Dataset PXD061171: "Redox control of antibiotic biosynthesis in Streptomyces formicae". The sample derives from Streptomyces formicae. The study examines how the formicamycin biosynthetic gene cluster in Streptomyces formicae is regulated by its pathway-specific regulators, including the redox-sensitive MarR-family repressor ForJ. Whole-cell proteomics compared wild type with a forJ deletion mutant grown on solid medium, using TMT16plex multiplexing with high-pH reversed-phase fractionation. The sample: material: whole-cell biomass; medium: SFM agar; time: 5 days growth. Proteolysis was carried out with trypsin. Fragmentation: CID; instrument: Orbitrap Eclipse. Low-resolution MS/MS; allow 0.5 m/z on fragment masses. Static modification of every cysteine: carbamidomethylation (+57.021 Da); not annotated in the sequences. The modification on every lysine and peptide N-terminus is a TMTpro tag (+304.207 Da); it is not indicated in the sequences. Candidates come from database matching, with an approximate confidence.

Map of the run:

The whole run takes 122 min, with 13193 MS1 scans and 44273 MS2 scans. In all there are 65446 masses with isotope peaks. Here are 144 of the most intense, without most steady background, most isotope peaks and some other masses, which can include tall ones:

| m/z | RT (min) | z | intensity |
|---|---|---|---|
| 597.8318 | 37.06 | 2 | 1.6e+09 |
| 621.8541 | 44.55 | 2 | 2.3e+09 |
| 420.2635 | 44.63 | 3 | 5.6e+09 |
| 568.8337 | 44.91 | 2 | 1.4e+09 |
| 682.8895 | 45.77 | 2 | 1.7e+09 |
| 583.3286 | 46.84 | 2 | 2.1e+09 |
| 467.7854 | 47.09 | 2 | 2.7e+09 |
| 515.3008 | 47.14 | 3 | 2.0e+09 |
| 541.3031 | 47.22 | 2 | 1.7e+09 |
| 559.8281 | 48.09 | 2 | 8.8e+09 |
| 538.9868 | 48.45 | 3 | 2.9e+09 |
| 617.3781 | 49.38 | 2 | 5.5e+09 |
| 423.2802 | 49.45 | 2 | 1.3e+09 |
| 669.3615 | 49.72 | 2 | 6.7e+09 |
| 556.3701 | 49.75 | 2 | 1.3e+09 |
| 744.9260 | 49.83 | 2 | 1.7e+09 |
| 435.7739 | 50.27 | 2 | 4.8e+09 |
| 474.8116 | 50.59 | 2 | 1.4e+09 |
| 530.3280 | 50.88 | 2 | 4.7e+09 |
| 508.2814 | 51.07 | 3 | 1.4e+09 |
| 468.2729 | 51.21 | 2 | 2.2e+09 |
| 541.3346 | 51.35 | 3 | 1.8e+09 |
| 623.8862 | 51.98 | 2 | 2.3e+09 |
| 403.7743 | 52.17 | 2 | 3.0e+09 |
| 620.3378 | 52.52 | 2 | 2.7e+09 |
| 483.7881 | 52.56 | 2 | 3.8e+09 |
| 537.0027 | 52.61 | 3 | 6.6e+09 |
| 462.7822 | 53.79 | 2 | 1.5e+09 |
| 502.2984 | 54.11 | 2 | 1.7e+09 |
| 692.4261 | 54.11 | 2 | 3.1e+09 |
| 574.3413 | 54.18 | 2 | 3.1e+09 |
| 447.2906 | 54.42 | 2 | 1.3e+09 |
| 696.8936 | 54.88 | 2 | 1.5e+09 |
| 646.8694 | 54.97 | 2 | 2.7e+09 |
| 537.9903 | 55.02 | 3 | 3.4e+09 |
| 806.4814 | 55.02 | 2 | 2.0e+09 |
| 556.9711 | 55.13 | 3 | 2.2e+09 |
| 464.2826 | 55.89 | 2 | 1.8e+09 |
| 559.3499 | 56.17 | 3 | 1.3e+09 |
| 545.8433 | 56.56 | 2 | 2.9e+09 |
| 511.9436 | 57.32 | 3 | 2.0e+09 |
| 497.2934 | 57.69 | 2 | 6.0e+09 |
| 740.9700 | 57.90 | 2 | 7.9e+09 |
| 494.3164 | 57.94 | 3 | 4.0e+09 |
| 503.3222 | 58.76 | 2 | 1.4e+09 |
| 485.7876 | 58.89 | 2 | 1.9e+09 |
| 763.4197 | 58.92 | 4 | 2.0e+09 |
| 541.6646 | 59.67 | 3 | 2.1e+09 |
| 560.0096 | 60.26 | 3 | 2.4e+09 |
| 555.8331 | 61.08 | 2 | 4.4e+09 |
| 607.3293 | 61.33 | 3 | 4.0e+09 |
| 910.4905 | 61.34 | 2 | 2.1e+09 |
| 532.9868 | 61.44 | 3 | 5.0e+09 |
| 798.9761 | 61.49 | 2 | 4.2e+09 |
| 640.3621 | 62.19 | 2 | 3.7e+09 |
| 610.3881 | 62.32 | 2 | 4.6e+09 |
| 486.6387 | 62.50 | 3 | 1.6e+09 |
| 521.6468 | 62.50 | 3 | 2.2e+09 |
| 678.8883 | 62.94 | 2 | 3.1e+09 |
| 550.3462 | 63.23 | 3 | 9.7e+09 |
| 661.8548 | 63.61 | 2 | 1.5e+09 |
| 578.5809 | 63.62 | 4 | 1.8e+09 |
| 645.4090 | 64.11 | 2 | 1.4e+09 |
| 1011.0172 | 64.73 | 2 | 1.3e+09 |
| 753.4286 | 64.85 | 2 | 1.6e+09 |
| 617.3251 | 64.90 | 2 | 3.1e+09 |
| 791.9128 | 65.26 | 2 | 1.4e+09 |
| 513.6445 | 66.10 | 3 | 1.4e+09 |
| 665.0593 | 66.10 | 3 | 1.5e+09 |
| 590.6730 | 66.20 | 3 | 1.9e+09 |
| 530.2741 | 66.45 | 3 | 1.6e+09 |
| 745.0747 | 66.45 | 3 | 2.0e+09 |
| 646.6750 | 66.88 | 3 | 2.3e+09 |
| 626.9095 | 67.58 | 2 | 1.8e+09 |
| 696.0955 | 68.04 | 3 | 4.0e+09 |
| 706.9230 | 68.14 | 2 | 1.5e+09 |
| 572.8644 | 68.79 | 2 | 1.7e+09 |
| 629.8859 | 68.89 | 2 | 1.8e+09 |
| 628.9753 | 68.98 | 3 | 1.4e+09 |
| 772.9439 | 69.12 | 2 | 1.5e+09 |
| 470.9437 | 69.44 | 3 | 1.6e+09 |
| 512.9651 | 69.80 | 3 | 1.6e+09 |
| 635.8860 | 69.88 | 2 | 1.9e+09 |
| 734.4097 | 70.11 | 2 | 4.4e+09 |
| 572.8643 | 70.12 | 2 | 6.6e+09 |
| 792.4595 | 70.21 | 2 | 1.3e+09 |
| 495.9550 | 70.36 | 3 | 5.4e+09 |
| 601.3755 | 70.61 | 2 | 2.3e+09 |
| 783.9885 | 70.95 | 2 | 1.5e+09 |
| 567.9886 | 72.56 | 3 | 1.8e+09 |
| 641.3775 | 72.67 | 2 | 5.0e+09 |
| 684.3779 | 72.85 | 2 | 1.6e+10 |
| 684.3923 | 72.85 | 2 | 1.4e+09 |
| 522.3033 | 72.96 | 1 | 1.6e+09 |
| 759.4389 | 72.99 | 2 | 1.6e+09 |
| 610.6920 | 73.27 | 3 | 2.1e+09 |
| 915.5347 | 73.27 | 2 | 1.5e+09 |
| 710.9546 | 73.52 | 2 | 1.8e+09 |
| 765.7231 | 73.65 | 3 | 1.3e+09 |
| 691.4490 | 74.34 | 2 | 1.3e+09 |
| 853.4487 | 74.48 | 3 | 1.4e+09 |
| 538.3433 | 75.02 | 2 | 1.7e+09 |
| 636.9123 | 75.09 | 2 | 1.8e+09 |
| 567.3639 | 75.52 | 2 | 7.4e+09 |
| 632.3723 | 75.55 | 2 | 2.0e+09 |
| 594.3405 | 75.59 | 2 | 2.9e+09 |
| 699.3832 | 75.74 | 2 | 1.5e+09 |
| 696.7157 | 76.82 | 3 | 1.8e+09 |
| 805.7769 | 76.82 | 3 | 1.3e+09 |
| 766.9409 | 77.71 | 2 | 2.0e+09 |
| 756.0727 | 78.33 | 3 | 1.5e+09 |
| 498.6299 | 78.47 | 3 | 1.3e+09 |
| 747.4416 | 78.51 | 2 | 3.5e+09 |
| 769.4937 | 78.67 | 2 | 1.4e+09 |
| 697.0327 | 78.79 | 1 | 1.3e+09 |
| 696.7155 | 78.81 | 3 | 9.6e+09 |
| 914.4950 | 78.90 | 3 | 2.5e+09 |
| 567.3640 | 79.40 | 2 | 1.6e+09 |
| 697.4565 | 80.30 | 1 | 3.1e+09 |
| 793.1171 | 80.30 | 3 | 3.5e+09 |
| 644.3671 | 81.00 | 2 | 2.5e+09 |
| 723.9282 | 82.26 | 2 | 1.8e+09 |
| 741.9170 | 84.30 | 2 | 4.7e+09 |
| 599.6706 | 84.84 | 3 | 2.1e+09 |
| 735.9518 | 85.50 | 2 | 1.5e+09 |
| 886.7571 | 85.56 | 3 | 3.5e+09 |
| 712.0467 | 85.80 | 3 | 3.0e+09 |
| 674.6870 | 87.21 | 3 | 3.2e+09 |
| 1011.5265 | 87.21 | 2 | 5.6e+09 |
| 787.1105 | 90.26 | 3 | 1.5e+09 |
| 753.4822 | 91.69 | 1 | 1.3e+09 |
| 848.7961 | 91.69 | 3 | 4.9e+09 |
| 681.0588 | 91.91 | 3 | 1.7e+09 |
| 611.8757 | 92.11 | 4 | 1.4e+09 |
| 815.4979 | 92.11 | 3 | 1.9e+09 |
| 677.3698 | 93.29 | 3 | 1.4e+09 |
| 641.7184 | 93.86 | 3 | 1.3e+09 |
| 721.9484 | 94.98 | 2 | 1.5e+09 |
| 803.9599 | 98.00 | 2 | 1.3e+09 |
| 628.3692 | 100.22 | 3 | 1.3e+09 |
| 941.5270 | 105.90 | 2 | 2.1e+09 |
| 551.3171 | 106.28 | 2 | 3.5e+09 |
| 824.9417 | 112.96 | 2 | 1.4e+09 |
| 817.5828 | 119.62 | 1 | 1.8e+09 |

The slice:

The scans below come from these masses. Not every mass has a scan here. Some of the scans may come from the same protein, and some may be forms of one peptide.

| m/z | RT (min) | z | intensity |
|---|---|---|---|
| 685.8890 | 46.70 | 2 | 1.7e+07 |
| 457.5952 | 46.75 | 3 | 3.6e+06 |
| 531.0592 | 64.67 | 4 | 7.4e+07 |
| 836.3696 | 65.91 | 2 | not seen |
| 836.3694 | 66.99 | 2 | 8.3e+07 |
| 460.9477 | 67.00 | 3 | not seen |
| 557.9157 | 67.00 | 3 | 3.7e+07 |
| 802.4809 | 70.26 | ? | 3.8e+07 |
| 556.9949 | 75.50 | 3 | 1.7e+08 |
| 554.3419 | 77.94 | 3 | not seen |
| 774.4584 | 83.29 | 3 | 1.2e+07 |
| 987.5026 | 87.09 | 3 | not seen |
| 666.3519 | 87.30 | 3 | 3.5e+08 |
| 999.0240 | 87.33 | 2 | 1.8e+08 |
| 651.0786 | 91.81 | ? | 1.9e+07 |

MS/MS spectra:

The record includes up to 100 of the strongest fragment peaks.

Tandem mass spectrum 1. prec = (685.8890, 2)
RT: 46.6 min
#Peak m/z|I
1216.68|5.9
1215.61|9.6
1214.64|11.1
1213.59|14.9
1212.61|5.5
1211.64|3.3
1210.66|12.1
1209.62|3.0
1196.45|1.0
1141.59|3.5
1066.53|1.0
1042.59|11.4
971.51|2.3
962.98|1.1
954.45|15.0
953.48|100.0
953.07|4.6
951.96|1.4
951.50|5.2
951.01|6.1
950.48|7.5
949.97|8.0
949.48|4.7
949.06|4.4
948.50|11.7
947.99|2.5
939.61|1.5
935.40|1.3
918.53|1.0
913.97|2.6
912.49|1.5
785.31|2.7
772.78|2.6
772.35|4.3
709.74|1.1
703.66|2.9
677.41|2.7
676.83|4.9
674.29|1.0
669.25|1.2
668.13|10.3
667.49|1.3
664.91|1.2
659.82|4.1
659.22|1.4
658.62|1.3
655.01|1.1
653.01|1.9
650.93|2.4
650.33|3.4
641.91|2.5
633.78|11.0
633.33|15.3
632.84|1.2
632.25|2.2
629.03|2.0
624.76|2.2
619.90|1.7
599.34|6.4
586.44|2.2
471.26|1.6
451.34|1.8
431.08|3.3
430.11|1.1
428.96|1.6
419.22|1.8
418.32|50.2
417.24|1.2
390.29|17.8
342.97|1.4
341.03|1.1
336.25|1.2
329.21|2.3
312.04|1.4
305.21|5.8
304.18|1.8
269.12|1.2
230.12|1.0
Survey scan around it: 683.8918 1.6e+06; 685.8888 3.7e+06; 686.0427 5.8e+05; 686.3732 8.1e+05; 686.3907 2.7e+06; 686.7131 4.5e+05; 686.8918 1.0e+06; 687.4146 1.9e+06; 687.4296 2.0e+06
Best candidate: IPAGEQAAPGR (firm, 99%)
Annotated peaks: y3 at 329.21, a1 at 390.29, b1 at 418.32, b1+i at 419.22, b3 at 586.44, y6 at 599.34, b5 at 772.35, y8 at 785.31, y10 at 953.48, y10+i at 954.45, b7 at 971.51, b8 at 1042.59

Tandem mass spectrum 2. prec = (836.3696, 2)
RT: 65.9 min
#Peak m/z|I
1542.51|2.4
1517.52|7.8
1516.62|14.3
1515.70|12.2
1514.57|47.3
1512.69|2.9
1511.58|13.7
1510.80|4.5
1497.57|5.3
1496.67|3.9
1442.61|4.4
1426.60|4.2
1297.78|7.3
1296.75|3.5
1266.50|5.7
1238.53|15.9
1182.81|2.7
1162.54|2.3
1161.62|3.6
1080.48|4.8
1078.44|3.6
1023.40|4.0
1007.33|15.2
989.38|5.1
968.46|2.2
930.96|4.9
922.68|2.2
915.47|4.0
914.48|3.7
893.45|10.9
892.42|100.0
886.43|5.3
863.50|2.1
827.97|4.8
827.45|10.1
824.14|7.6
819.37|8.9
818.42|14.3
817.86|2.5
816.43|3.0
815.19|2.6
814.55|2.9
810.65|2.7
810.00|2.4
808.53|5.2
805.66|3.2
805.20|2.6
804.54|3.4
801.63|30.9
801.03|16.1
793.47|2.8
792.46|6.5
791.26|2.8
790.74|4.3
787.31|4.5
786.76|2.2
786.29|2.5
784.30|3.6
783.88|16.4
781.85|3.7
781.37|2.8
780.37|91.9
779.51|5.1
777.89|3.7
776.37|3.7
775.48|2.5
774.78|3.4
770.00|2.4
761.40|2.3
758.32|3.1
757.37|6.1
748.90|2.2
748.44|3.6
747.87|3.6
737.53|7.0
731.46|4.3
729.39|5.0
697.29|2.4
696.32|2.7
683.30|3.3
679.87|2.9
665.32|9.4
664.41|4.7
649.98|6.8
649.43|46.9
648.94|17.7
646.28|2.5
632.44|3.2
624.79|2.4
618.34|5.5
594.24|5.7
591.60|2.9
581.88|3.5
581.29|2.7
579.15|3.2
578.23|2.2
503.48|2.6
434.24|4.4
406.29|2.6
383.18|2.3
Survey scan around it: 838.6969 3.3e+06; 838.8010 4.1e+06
Best candidate: ECADGWGWCAR (firm, 99%)
Annotated peaks: b1 at 434.24, b2 at 594.24, y5 at 649.43, b3 at 665.32, b4 at 780.37, b4+i at 781.37, y6-17 at 818.42, prec-18(2+) at 827.45, y7 at 892.42, y7+i at 893.45, y8-18 at 989.38, y8 at 1007.33, b6 at 1023.40, y9 at 1078.44, b7 at 1080.48, y10 at 1238.53, b8 at 1266.50, b9 at 1426.60, b10 at 1497.57

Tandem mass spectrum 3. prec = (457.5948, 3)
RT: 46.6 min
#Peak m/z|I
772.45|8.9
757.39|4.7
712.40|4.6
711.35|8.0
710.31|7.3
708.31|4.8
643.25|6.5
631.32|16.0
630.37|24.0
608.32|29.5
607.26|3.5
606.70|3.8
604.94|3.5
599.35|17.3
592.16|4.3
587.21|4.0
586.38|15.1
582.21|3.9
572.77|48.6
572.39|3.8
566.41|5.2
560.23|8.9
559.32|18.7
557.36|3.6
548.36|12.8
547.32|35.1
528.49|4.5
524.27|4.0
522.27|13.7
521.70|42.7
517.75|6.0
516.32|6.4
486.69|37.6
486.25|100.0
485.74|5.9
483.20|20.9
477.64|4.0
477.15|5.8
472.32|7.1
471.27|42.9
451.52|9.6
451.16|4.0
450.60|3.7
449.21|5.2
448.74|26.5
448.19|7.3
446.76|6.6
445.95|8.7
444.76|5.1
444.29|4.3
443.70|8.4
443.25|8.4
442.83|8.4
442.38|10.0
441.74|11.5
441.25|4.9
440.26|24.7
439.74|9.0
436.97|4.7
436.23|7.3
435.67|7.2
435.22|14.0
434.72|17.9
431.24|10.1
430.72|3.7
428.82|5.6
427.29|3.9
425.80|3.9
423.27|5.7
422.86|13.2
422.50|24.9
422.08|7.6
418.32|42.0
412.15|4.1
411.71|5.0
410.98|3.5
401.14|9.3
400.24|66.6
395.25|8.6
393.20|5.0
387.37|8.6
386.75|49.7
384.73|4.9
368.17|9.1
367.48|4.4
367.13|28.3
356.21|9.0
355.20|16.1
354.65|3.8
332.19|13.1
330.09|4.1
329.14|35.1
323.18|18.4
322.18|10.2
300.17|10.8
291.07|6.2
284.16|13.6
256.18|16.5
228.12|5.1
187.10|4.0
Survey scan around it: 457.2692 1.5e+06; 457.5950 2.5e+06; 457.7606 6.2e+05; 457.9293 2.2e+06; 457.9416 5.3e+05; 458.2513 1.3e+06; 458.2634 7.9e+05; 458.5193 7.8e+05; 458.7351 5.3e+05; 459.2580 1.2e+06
The same neutral mass as scan 1, at another charge and at about the same time. Shared peaks include scan 1's b1, b3, b5, y3 and y6.
Best candidate: IPAGEQAAPGR (firm, 99%)
Annotated peaks: y6(2+) at 300.17, y3 at 329.14, b5(2+) at 386.75, y8(2+) at 393.20, y4 at 400.24, y4+i at 401.14, b1 at 418.32, y5 at 471.27, y5+i at 472.32, b7(2+) at 486.25, b8(2+) at 521.70, b3 at 586.38, b3+i at 587.21, y6 at 599.35, y7-17 at 711.35, y7-17+i at 712.40, b5 at 772.45

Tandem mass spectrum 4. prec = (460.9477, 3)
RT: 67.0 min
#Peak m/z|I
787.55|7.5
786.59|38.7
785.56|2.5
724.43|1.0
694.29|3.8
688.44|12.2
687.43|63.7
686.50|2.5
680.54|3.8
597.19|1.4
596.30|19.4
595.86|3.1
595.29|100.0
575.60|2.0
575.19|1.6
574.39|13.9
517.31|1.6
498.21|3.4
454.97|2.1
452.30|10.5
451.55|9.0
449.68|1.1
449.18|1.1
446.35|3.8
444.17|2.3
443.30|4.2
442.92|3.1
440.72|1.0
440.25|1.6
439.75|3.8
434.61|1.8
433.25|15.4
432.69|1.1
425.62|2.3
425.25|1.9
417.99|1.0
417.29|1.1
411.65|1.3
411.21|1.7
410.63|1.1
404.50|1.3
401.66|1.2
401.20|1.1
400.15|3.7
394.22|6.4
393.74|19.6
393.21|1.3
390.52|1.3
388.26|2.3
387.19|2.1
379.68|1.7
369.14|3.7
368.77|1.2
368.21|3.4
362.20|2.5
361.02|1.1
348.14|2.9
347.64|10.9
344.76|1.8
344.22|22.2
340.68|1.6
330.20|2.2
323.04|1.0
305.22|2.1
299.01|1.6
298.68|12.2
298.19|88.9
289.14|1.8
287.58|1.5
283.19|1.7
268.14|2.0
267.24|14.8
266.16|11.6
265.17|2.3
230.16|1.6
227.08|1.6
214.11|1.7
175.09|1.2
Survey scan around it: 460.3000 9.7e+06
Best candidate: LVGLVPEGHR (firm, 99%)
Annotated peaks: y5(2+) at 298.19, b4(2+) at 344.22, y6(2+) at 347.64, y3 at 369.14, b5(2+) at 393.74, y4 at 498.21, b3 at 574.39, b3+i at 575.19, y5 at 595.29, b4 at 687.43, b4+i at 688.44, y6 at 694.29, b5 at 786.59, b5+i at 787.55

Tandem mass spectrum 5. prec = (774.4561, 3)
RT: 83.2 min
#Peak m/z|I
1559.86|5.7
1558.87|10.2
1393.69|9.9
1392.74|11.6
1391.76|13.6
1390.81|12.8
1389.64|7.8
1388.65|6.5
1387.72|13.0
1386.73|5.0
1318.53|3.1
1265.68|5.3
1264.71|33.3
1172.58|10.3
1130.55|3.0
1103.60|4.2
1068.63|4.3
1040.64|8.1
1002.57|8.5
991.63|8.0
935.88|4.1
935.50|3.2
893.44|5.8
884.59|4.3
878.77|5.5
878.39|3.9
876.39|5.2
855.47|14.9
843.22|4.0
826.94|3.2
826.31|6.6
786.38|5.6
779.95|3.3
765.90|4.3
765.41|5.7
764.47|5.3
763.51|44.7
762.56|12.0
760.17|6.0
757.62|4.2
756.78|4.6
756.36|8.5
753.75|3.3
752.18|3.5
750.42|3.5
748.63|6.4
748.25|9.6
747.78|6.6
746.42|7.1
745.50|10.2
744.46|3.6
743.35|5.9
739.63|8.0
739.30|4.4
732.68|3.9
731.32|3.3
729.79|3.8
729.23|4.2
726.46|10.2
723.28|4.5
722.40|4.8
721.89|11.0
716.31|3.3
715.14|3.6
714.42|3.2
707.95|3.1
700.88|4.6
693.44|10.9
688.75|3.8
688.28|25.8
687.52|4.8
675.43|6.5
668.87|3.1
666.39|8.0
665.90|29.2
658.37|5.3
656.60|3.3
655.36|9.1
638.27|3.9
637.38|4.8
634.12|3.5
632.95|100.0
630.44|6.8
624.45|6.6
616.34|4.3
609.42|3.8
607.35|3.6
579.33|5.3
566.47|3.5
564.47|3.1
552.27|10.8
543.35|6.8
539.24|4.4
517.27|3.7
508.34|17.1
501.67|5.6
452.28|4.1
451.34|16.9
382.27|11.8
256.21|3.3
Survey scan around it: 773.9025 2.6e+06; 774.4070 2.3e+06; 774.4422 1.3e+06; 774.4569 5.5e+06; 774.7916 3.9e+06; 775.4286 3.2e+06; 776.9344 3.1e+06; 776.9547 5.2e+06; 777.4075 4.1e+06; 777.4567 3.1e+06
Best candidate: IVITGDVTQVDLPGGTK (firm, 99%)
Annotated peaks: y5(2+) at 382.27, y1 at 451.34, y1+i at 452.28, b2 at 517.27, y2 at 552.27, y3 at 609.42, b3 at 630.44, b10(2+) at 665.90, y4 at 666.39, y5-18 at 745.50, y5 at 763.51, y5+i at 764.47, b12(2+) at 779.95, y7 at 991.63, b7 at 1002.57, b8 at 1103.60, b12 at 1558.87, b12+i at 1559.86

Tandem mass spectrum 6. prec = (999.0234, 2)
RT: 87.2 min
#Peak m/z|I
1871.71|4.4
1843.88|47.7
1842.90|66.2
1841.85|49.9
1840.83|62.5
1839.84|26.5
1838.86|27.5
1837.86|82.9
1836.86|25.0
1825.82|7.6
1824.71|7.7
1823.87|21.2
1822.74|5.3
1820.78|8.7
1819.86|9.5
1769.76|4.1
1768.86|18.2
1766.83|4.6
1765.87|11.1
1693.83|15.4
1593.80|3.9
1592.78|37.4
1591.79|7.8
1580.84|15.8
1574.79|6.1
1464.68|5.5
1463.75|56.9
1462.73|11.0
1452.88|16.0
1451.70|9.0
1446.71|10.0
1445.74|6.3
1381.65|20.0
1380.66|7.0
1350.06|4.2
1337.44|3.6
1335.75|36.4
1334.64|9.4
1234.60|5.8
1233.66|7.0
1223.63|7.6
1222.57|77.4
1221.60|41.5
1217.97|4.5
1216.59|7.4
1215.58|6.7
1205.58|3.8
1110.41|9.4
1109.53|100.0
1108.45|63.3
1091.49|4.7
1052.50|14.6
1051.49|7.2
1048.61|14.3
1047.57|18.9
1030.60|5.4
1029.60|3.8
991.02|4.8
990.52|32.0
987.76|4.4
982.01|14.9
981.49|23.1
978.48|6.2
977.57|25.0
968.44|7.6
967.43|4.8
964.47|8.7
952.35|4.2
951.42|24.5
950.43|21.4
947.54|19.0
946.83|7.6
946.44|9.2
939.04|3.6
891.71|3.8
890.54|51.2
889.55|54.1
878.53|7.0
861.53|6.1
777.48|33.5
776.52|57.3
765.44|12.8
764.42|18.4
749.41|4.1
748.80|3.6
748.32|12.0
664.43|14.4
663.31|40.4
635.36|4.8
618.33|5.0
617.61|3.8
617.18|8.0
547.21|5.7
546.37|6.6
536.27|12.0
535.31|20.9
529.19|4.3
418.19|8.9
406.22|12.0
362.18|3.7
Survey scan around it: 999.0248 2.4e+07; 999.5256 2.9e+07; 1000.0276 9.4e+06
Best candidate: TEQIIGTWFAQGGER (firm, 99%)
Annotated peaks: b1 at 406.22, y4 at 418.19, y5-17 at 529.19, b2 at 535.31, y5 at 546.37, y6 at 617.18, a3 at 635.36, b3 at 663.31, b3+i at 664.43, y7 at 764.42, b4 at 776.52, b4+i at 777.48, a5 at 861.53, b5 at 889.55, b6 at 946.44, y8 at 950.43, b7-18 at 1029.60, b7-17 at 1030.60, b7 at 1047.57, b7+i at 1048.61, y9 at 1051.49, y10-17 at 1091.49, y10 at 1108.45, a8 at 1205.58, b8-18 at 1215.58, b8-17 at 1216.59, y11 at 1221.60, b8 at 1233.66, b8+i at 1234.60, y12 at 1334.64, b9 at 1380.66, y13-17 at 1445.74, b10 at 1451.70, y13 at 1462.73, y14-17 at 1574.79, y14 at 1591.79, b13 at 1693.83

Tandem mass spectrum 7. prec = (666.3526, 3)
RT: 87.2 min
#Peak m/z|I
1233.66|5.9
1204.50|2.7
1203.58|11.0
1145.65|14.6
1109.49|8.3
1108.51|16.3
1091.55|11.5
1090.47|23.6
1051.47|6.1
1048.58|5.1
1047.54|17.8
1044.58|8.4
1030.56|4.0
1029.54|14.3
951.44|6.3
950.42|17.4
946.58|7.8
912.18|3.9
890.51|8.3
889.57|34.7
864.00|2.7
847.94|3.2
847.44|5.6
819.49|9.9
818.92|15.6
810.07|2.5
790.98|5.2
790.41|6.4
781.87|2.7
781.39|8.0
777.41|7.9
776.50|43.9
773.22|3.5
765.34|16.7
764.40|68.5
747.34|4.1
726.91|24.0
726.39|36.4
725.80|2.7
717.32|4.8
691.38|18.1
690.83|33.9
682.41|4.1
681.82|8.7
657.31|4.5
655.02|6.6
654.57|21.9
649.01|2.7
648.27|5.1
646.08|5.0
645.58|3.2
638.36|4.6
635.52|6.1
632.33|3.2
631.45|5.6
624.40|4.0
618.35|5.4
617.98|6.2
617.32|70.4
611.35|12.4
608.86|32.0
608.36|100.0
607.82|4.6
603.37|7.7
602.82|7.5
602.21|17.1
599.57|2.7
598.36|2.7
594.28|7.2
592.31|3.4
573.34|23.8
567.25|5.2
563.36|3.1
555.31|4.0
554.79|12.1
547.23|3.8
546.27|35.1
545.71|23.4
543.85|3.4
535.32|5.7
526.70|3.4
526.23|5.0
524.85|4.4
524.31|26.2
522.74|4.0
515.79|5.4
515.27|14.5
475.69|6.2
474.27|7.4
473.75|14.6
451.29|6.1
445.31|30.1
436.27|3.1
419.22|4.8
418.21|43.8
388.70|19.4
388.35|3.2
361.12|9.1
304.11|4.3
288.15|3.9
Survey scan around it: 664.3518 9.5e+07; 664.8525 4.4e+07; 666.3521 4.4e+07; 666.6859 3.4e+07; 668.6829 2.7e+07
Same neutral mass as scan 6, at another charge and at about the same time. The peaks in common include scan 6's b8, y4, y5, y6, y7, y8, y9 and y10.
Best candidate: TEQIIGTWFAQGGER (firm, 99%)
Annotated peaks: y2 at 304.11, y3 at 361.12, b4(2+) at 388.70, y4 at 418.21, y4+i at 419.22, b5(2+) at 445.31, b6(2+) at 473.75, y8(2+) at 475.69, b7-18(2+) at 515.27, b7(2+) at 524.31, y9(2+) at 526.23, b2 at 535.32, y5 at 546.27, y5+i at 547.23, y10(2+) at 554.79, b8-18(2+) at 608.36, y11(2+) at 611.35, y6 at 617.32, b9-18(2+) at 681.82, b9(2+) at 690.83, b10(2+) at 726.39, y7 at 764.40, y7+i at 765.34, b4 at 776.50, b4+i at 777.41, b11(2+) at 790.41, b12(2+) at 818.92, b13(2+) at 847.44, b5 at 889.57, b5+i at 890.51, b6 at 946.58, y8 at 950.42, y8+i at 951.44, b7 at 1047.54, b7+i at 1048.58, y9 at 1051.47, y10-18 at 1090.47, y10-18+i at 1091.55, y10 at 1108.51, y10+i at 1109.49, y11-18 at 1203.58, y11-18+i at 1204.50, b8 at 1233.66

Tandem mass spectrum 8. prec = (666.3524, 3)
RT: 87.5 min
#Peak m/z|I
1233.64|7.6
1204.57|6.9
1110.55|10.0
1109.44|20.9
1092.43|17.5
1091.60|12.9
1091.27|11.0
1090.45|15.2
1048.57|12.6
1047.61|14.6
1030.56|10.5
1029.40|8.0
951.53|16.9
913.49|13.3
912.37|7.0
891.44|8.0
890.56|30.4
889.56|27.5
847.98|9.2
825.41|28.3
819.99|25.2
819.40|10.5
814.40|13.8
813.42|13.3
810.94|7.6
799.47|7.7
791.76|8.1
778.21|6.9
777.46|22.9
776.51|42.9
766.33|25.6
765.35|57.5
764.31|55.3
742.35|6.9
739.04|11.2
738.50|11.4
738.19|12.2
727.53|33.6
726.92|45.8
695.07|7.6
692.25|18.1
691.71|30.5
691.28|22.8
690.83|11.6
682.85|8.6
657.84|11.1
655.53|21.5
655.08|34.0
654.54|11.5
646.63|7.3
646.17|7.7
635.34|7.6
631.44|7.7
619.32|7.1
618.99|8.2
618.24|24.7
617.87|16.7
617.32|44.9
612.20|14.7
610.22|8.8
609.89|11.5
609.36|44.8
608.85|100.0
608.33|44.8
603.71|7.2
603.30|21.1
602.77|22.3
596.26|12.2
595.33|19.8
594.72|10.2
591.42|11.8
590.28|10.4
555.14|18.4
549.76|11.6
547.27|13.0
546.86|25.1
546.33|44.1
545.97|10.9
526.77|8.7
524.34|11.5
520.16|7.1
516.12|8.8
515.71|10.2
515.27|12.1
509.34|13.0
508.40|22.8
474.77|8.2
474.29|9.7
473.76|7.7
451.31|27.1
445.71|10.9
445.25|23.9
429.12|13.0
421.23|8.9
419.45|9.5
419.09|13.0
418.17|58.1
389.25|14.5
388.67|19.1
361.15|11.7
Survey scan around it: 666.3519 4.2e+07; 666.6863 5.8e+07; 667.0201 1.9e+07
The same precursor as scan 7 and at about the same time. Recurring here: that scan's b7(2+), b8, b9(2+), y3, y4, y5, y6 and y7.
Best candidate: TEQIIGTWFAQGGER (firm, 99%)
Annotated peaks: y3 at 361.15, y4 at 418.17, y4+i at 419.09, b6(2+) at 473.76, b7(2+) at 524.34, y5 at 546.33, b8-18(2+) at 608.33, y6 at 617.32, a3 at 635.34, b9(2+) at 690.83, y7 at 764.31, b4 at 776.51, b4+i at 777.46, b5 at 889.56, b7 at 1047.61, y11-17 at 1204.57, b8 at 1233.64

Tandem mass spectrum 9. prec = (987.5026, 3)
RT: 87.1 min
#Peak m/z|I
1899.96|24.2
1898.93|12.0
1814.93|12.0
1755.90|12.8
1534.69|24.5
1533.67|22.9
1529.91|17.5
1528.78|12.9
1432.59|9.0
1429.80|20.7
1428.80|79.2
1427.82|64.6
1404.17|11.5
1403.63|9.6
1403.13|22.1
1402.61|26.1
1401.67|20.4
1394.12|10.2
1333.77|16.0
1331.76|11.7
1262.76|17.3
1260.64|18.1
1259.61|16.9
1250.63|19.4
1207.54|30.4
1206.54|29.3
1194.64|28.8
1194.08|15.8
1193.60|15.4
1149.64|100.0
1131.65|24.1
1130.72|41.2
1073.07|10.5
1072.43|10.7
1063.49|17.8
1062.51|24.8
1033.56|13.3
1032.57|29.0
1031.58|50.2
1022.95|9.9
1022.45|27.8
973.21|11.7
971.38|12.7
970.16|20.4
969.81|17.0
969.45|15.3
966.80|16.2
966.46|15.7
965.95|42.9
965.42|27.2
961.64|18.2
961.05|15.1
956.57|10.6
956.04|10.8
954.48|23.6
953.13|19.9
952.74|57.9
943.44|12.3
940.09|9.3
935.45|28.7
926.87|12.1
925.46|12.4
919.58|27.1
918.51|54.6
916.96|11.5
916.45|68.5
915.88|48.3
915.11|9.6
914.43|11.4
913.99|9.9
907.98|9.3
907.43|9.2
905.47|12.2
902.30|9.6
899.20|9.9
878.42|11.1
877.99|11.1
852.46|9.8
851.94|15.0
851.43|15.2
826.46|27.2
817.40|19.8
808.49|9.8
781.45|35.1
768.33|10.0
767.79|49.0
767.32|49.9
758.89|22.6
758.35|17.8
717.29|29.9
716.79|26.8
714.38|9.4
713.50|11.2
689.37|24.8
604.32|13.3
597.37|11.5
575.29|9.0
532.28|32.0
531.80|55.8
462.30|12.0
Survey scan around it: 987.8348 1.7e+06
Best candidate: RADENGDGSPETPAEVLTQNILSSR (firm, 99%)
Annotated peaks: y4 at 462.30, b7(2+) at 531.80, b2 at 532.28, y5 at 575.29, y6 at 689.37, b11(2+) at 716.79, b12-18(2+) or b4-18 at 758.35, b12(2+) at 767.32, y7 at 817.40, b14(2+) at 851.43, y16(2+) at 878.42, b15(2+) at 915.88, y8 at 918.51, y8+i at 919.58, b16-18(2+) at 956.57, b16(2+) at 965.95, y9 at 1031.58, y9+i at 1032.57, b7 at 1062.51, b7+i at 1063.49, b18(2+) at 1072.43, y10 at 1130.72, y10+i at 1131.65, b20(2+) at 1193.60, b9 at 1206.54, y11 at 1259.61, y13 at 1427.82, b11 at 1432.59, y14 at 1528.78, b12 at 1533.67, b12+i at 1534.69, y18 at 1898.93

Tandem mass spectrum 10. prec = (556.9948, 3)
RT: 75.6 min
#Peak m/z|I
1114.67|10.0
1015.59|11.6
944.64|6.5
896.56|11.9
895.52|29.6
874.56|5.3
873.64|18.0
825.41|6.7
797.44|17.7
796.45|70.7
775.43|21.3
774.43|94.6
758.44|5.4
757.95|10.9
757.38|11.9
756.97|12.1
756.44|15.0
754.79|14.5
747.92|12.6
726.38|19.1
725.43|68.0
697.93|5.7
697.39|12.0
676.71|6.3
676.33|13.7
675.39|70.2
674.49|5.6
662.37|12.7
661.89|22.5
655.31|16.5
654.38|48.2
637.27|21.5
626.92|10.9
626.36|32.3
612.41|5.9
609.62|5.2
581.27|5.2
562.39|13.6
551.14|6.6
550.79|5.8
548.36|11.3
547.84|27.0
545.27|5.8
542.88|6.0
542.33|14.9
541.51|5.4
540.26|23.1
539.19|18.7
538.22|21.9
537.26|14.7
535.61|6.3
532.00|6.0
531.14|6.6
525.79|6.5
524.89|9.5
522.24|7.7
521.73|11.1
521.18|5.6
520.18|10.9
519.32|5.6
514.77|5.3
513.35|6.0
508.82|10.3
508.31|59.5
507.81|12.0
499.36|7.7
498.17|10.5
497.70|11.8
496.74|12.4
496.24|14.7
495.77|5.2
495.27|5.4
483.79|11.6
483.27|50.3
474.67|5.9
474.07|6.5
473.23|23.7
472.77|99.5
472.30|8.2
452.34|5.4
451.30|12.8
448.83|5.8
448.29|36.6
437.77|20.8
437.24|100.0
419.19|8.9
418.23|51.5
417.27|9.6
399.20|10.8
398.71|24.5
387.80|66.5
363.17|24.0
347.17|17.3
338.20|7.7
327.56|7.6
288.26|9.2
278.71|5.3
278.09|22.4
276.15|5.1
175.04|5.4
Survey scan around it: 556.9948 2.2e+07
Best candidate: EAGLVVAAVHAATR (firm, 99%)
Annotated peaks: y1 at 175.04, y2 at 276.15, y3 at 347.17, y7(2+) at 363.17, b5(2+) at 387.80, y8(2+) at 398.71, y4 at 418.23, y4+i at 419.19, b6(2+) at 437.24, y9(2+) at 448.29, b7(2+) at 472.77, b8(2+) at 508.31, y5-18 at 537.26, b3 at 562.39, b10(2+) at 626.36, y6 at 654.38, y6+i at 655.31, b11(2+) at 661.89, b4 at 675.39, b4+i at 676.33, b12(2+) at 697.39, y7 at 725.43, y7+i at 726.38, b13(2+) at 747.92, b5-18 at 756.44, b5 at 774.43, b5+i at 775.43, y8 at 796.45, y8+i at 797.44, b6 at 873.64, b6+i at 874.56, y9 at 895.52, y9+i at 896.56, b7 at 944.64, b8 at 1015.59, b9 at 1114.67

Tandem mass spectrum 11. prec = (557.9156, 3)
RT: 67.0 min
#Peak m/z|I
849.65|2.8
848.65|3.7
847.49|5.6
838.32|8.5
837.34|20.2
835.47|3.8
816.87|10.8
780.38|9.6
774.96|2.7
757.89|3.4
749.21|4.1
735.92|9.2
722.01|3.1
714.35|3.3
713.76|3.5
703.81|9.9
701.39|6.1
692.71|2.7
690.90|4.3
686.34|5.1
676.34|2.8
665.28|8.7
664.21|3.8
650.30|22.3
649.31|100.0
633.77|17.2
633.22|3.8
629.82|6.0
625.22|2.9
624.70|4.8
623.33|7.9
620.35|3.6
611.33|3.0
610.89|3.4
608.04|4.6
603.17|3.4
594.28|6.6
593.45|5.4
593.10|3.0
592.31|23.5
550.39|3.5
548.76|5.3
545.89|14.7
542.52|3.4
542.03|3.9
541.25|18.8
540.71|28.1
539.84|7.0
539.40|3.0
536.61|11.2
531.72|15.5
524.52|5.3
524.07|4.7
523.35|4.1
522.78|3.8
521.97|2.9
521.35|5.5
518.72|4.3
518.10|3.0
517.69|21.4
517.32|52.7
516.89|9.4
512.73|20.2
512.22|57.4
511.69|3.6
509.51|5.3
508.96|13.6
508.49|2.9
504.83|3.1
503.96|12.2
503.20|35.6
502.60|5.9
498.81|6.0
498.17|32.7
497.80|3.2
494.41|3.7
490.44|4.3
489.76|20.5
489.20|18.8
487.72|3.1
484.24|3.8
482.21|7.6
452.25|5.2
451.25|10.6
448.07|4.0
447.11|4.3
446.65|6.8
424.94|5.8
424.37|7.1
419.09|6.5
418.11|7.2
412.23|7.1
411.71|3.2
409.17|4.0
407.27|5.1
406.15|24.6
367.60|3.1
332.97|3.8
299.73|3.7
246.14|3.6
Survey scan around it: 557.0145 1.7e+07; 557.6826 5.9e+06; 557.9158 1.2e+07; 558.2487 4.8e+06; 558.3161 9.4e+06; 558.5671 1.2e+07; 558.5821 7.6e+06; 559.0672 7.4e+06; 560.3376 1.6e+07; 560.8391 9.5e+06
The same neutral mass as scan 2, at another charge. Shared peaks include scan 2's b2, b3, b4 and y5.
Best candidate: ECADGWGWCAR (firm, 99%)
Annotated peaks: y2 at 246.14, y3 at 406.15, y3+i at 407.27, b6-18(2+) at 503.20, b6(2+) at 512.22, b7(2+) at 540.71, y4 at 592.31, b2 at 594.28, b8(2+) at 633.77, y5 at 649.31, y5+i at 650.30, b3 at 665.28, b4 at 780.38, y6 at 835.47, b5 at 837.34, b5+i at 838.32

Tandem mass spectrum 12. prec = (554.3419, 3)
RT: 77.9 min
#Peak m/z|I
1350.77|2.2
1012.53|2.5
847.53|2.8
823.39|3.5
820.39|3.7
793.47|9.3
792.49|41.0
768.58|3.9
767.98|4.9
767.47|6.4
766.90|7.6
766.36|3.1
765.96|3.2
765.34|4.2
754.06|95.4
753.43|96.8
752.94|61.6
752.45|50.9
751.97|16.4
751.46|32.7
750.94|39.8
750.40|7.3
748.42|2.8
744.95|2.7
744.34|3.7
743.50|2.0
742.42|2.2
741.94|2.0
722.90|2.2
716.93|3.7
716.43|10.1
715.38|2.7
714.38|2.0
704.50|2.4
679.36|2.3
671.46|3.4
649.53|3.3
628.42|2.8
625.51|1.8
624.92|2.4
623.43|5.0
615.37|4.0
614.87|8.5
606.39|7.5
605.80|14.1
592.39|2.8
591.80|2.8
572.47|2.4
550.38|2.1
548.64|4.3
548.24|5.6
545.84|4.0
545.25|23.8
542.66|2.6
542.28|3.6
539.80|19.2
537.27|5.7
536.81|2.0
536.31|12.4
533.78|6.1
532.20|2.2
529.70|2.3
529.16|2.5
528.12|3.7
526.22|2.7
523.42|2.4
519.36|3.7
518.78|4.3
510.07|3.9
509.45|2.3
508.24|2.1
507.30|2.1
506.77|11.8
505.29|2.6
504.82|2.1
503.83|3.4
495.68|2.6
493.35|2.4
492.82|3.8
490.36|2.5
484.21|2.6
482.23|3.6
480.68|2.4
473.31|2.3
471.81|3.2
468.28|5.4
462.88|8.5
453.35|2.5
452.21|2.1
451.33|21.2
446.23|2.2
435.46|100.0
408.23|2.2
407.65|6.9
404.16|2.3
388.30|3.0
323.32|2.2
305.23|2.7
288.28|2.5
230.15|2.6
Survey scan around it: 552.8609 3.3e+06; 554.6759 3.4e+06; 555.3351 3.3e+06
Best candidate: not identified

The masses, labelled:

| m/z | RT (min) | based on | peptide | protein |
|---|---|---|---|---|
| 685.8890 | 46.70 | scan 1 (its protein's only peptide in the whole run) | IPAGEQAAPGR | DNA 3'-5' helicase (A0A291QHP7) (rests on one peptide) |
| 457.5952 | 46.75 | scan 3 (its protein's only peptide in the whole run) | IPAGEQAAPGR | DNA 3'-5' helicase (A0A291QHP7) (rests on one peptide) |
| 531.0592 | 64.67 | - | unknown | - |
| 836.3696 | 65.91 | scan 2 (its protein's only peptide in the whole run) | ECADGWGWCAR | Serine phosphatase RsbU, regulator of sigma subunit (A0A291QCE5) (rests on one peptide) |
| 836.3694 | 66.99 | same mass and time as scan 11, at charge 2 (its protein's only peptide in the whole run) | ECADGWGWCAR | Serine phosphatase RsbU, regulator of sigma subunit (A0A291QCE5) (rests on one peptide) |
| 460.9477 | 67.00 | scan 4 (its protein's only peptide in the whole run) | LVGLVPEGHR | Putative LysR-family transcriptional regulator (A0A291QE25) (rests on one peptide) |
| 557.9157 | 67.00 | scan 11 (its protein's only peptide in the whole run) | ECADGWGWCAR | Serine phosphatase RsbU, regulator of sigma subunit (A0A291QCE5) (rests on one peptide) |
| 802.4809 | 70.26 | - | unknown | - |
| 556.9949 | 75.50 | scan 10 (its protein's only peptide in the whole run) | EAGLVVAAVHAATR | map (rests on one peptide) |
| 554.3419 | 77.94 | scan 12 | unknown | - |
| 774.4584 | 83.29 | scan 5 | IVITGDVTQVDLPGGTK | PhoH-like protein (A0A291Q838) |
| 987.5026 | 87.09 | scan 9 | RADENGDGSPETPAEVLTQNILSSR | PhoH-like protein (A0A291Q838) |
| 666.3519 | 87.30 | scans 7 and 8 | TEQIIGTWFAQGGER | L-fuco-beta-pyranose dehydrogenase (A0A291QA16) |
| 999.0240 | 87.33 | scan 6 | TEQIIGTWFAQGGER | L-fuco-beta-pyranose dehydrogenase (A0A291QA16) |
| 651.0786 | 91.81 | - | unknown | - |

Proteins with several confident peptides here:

- Scans 5 and 9: 2 peptides of PhoH-like protein (KY5_2658c, A0A291Q838). These scans cover residues 99-123 and 274-290 of its 338 residues.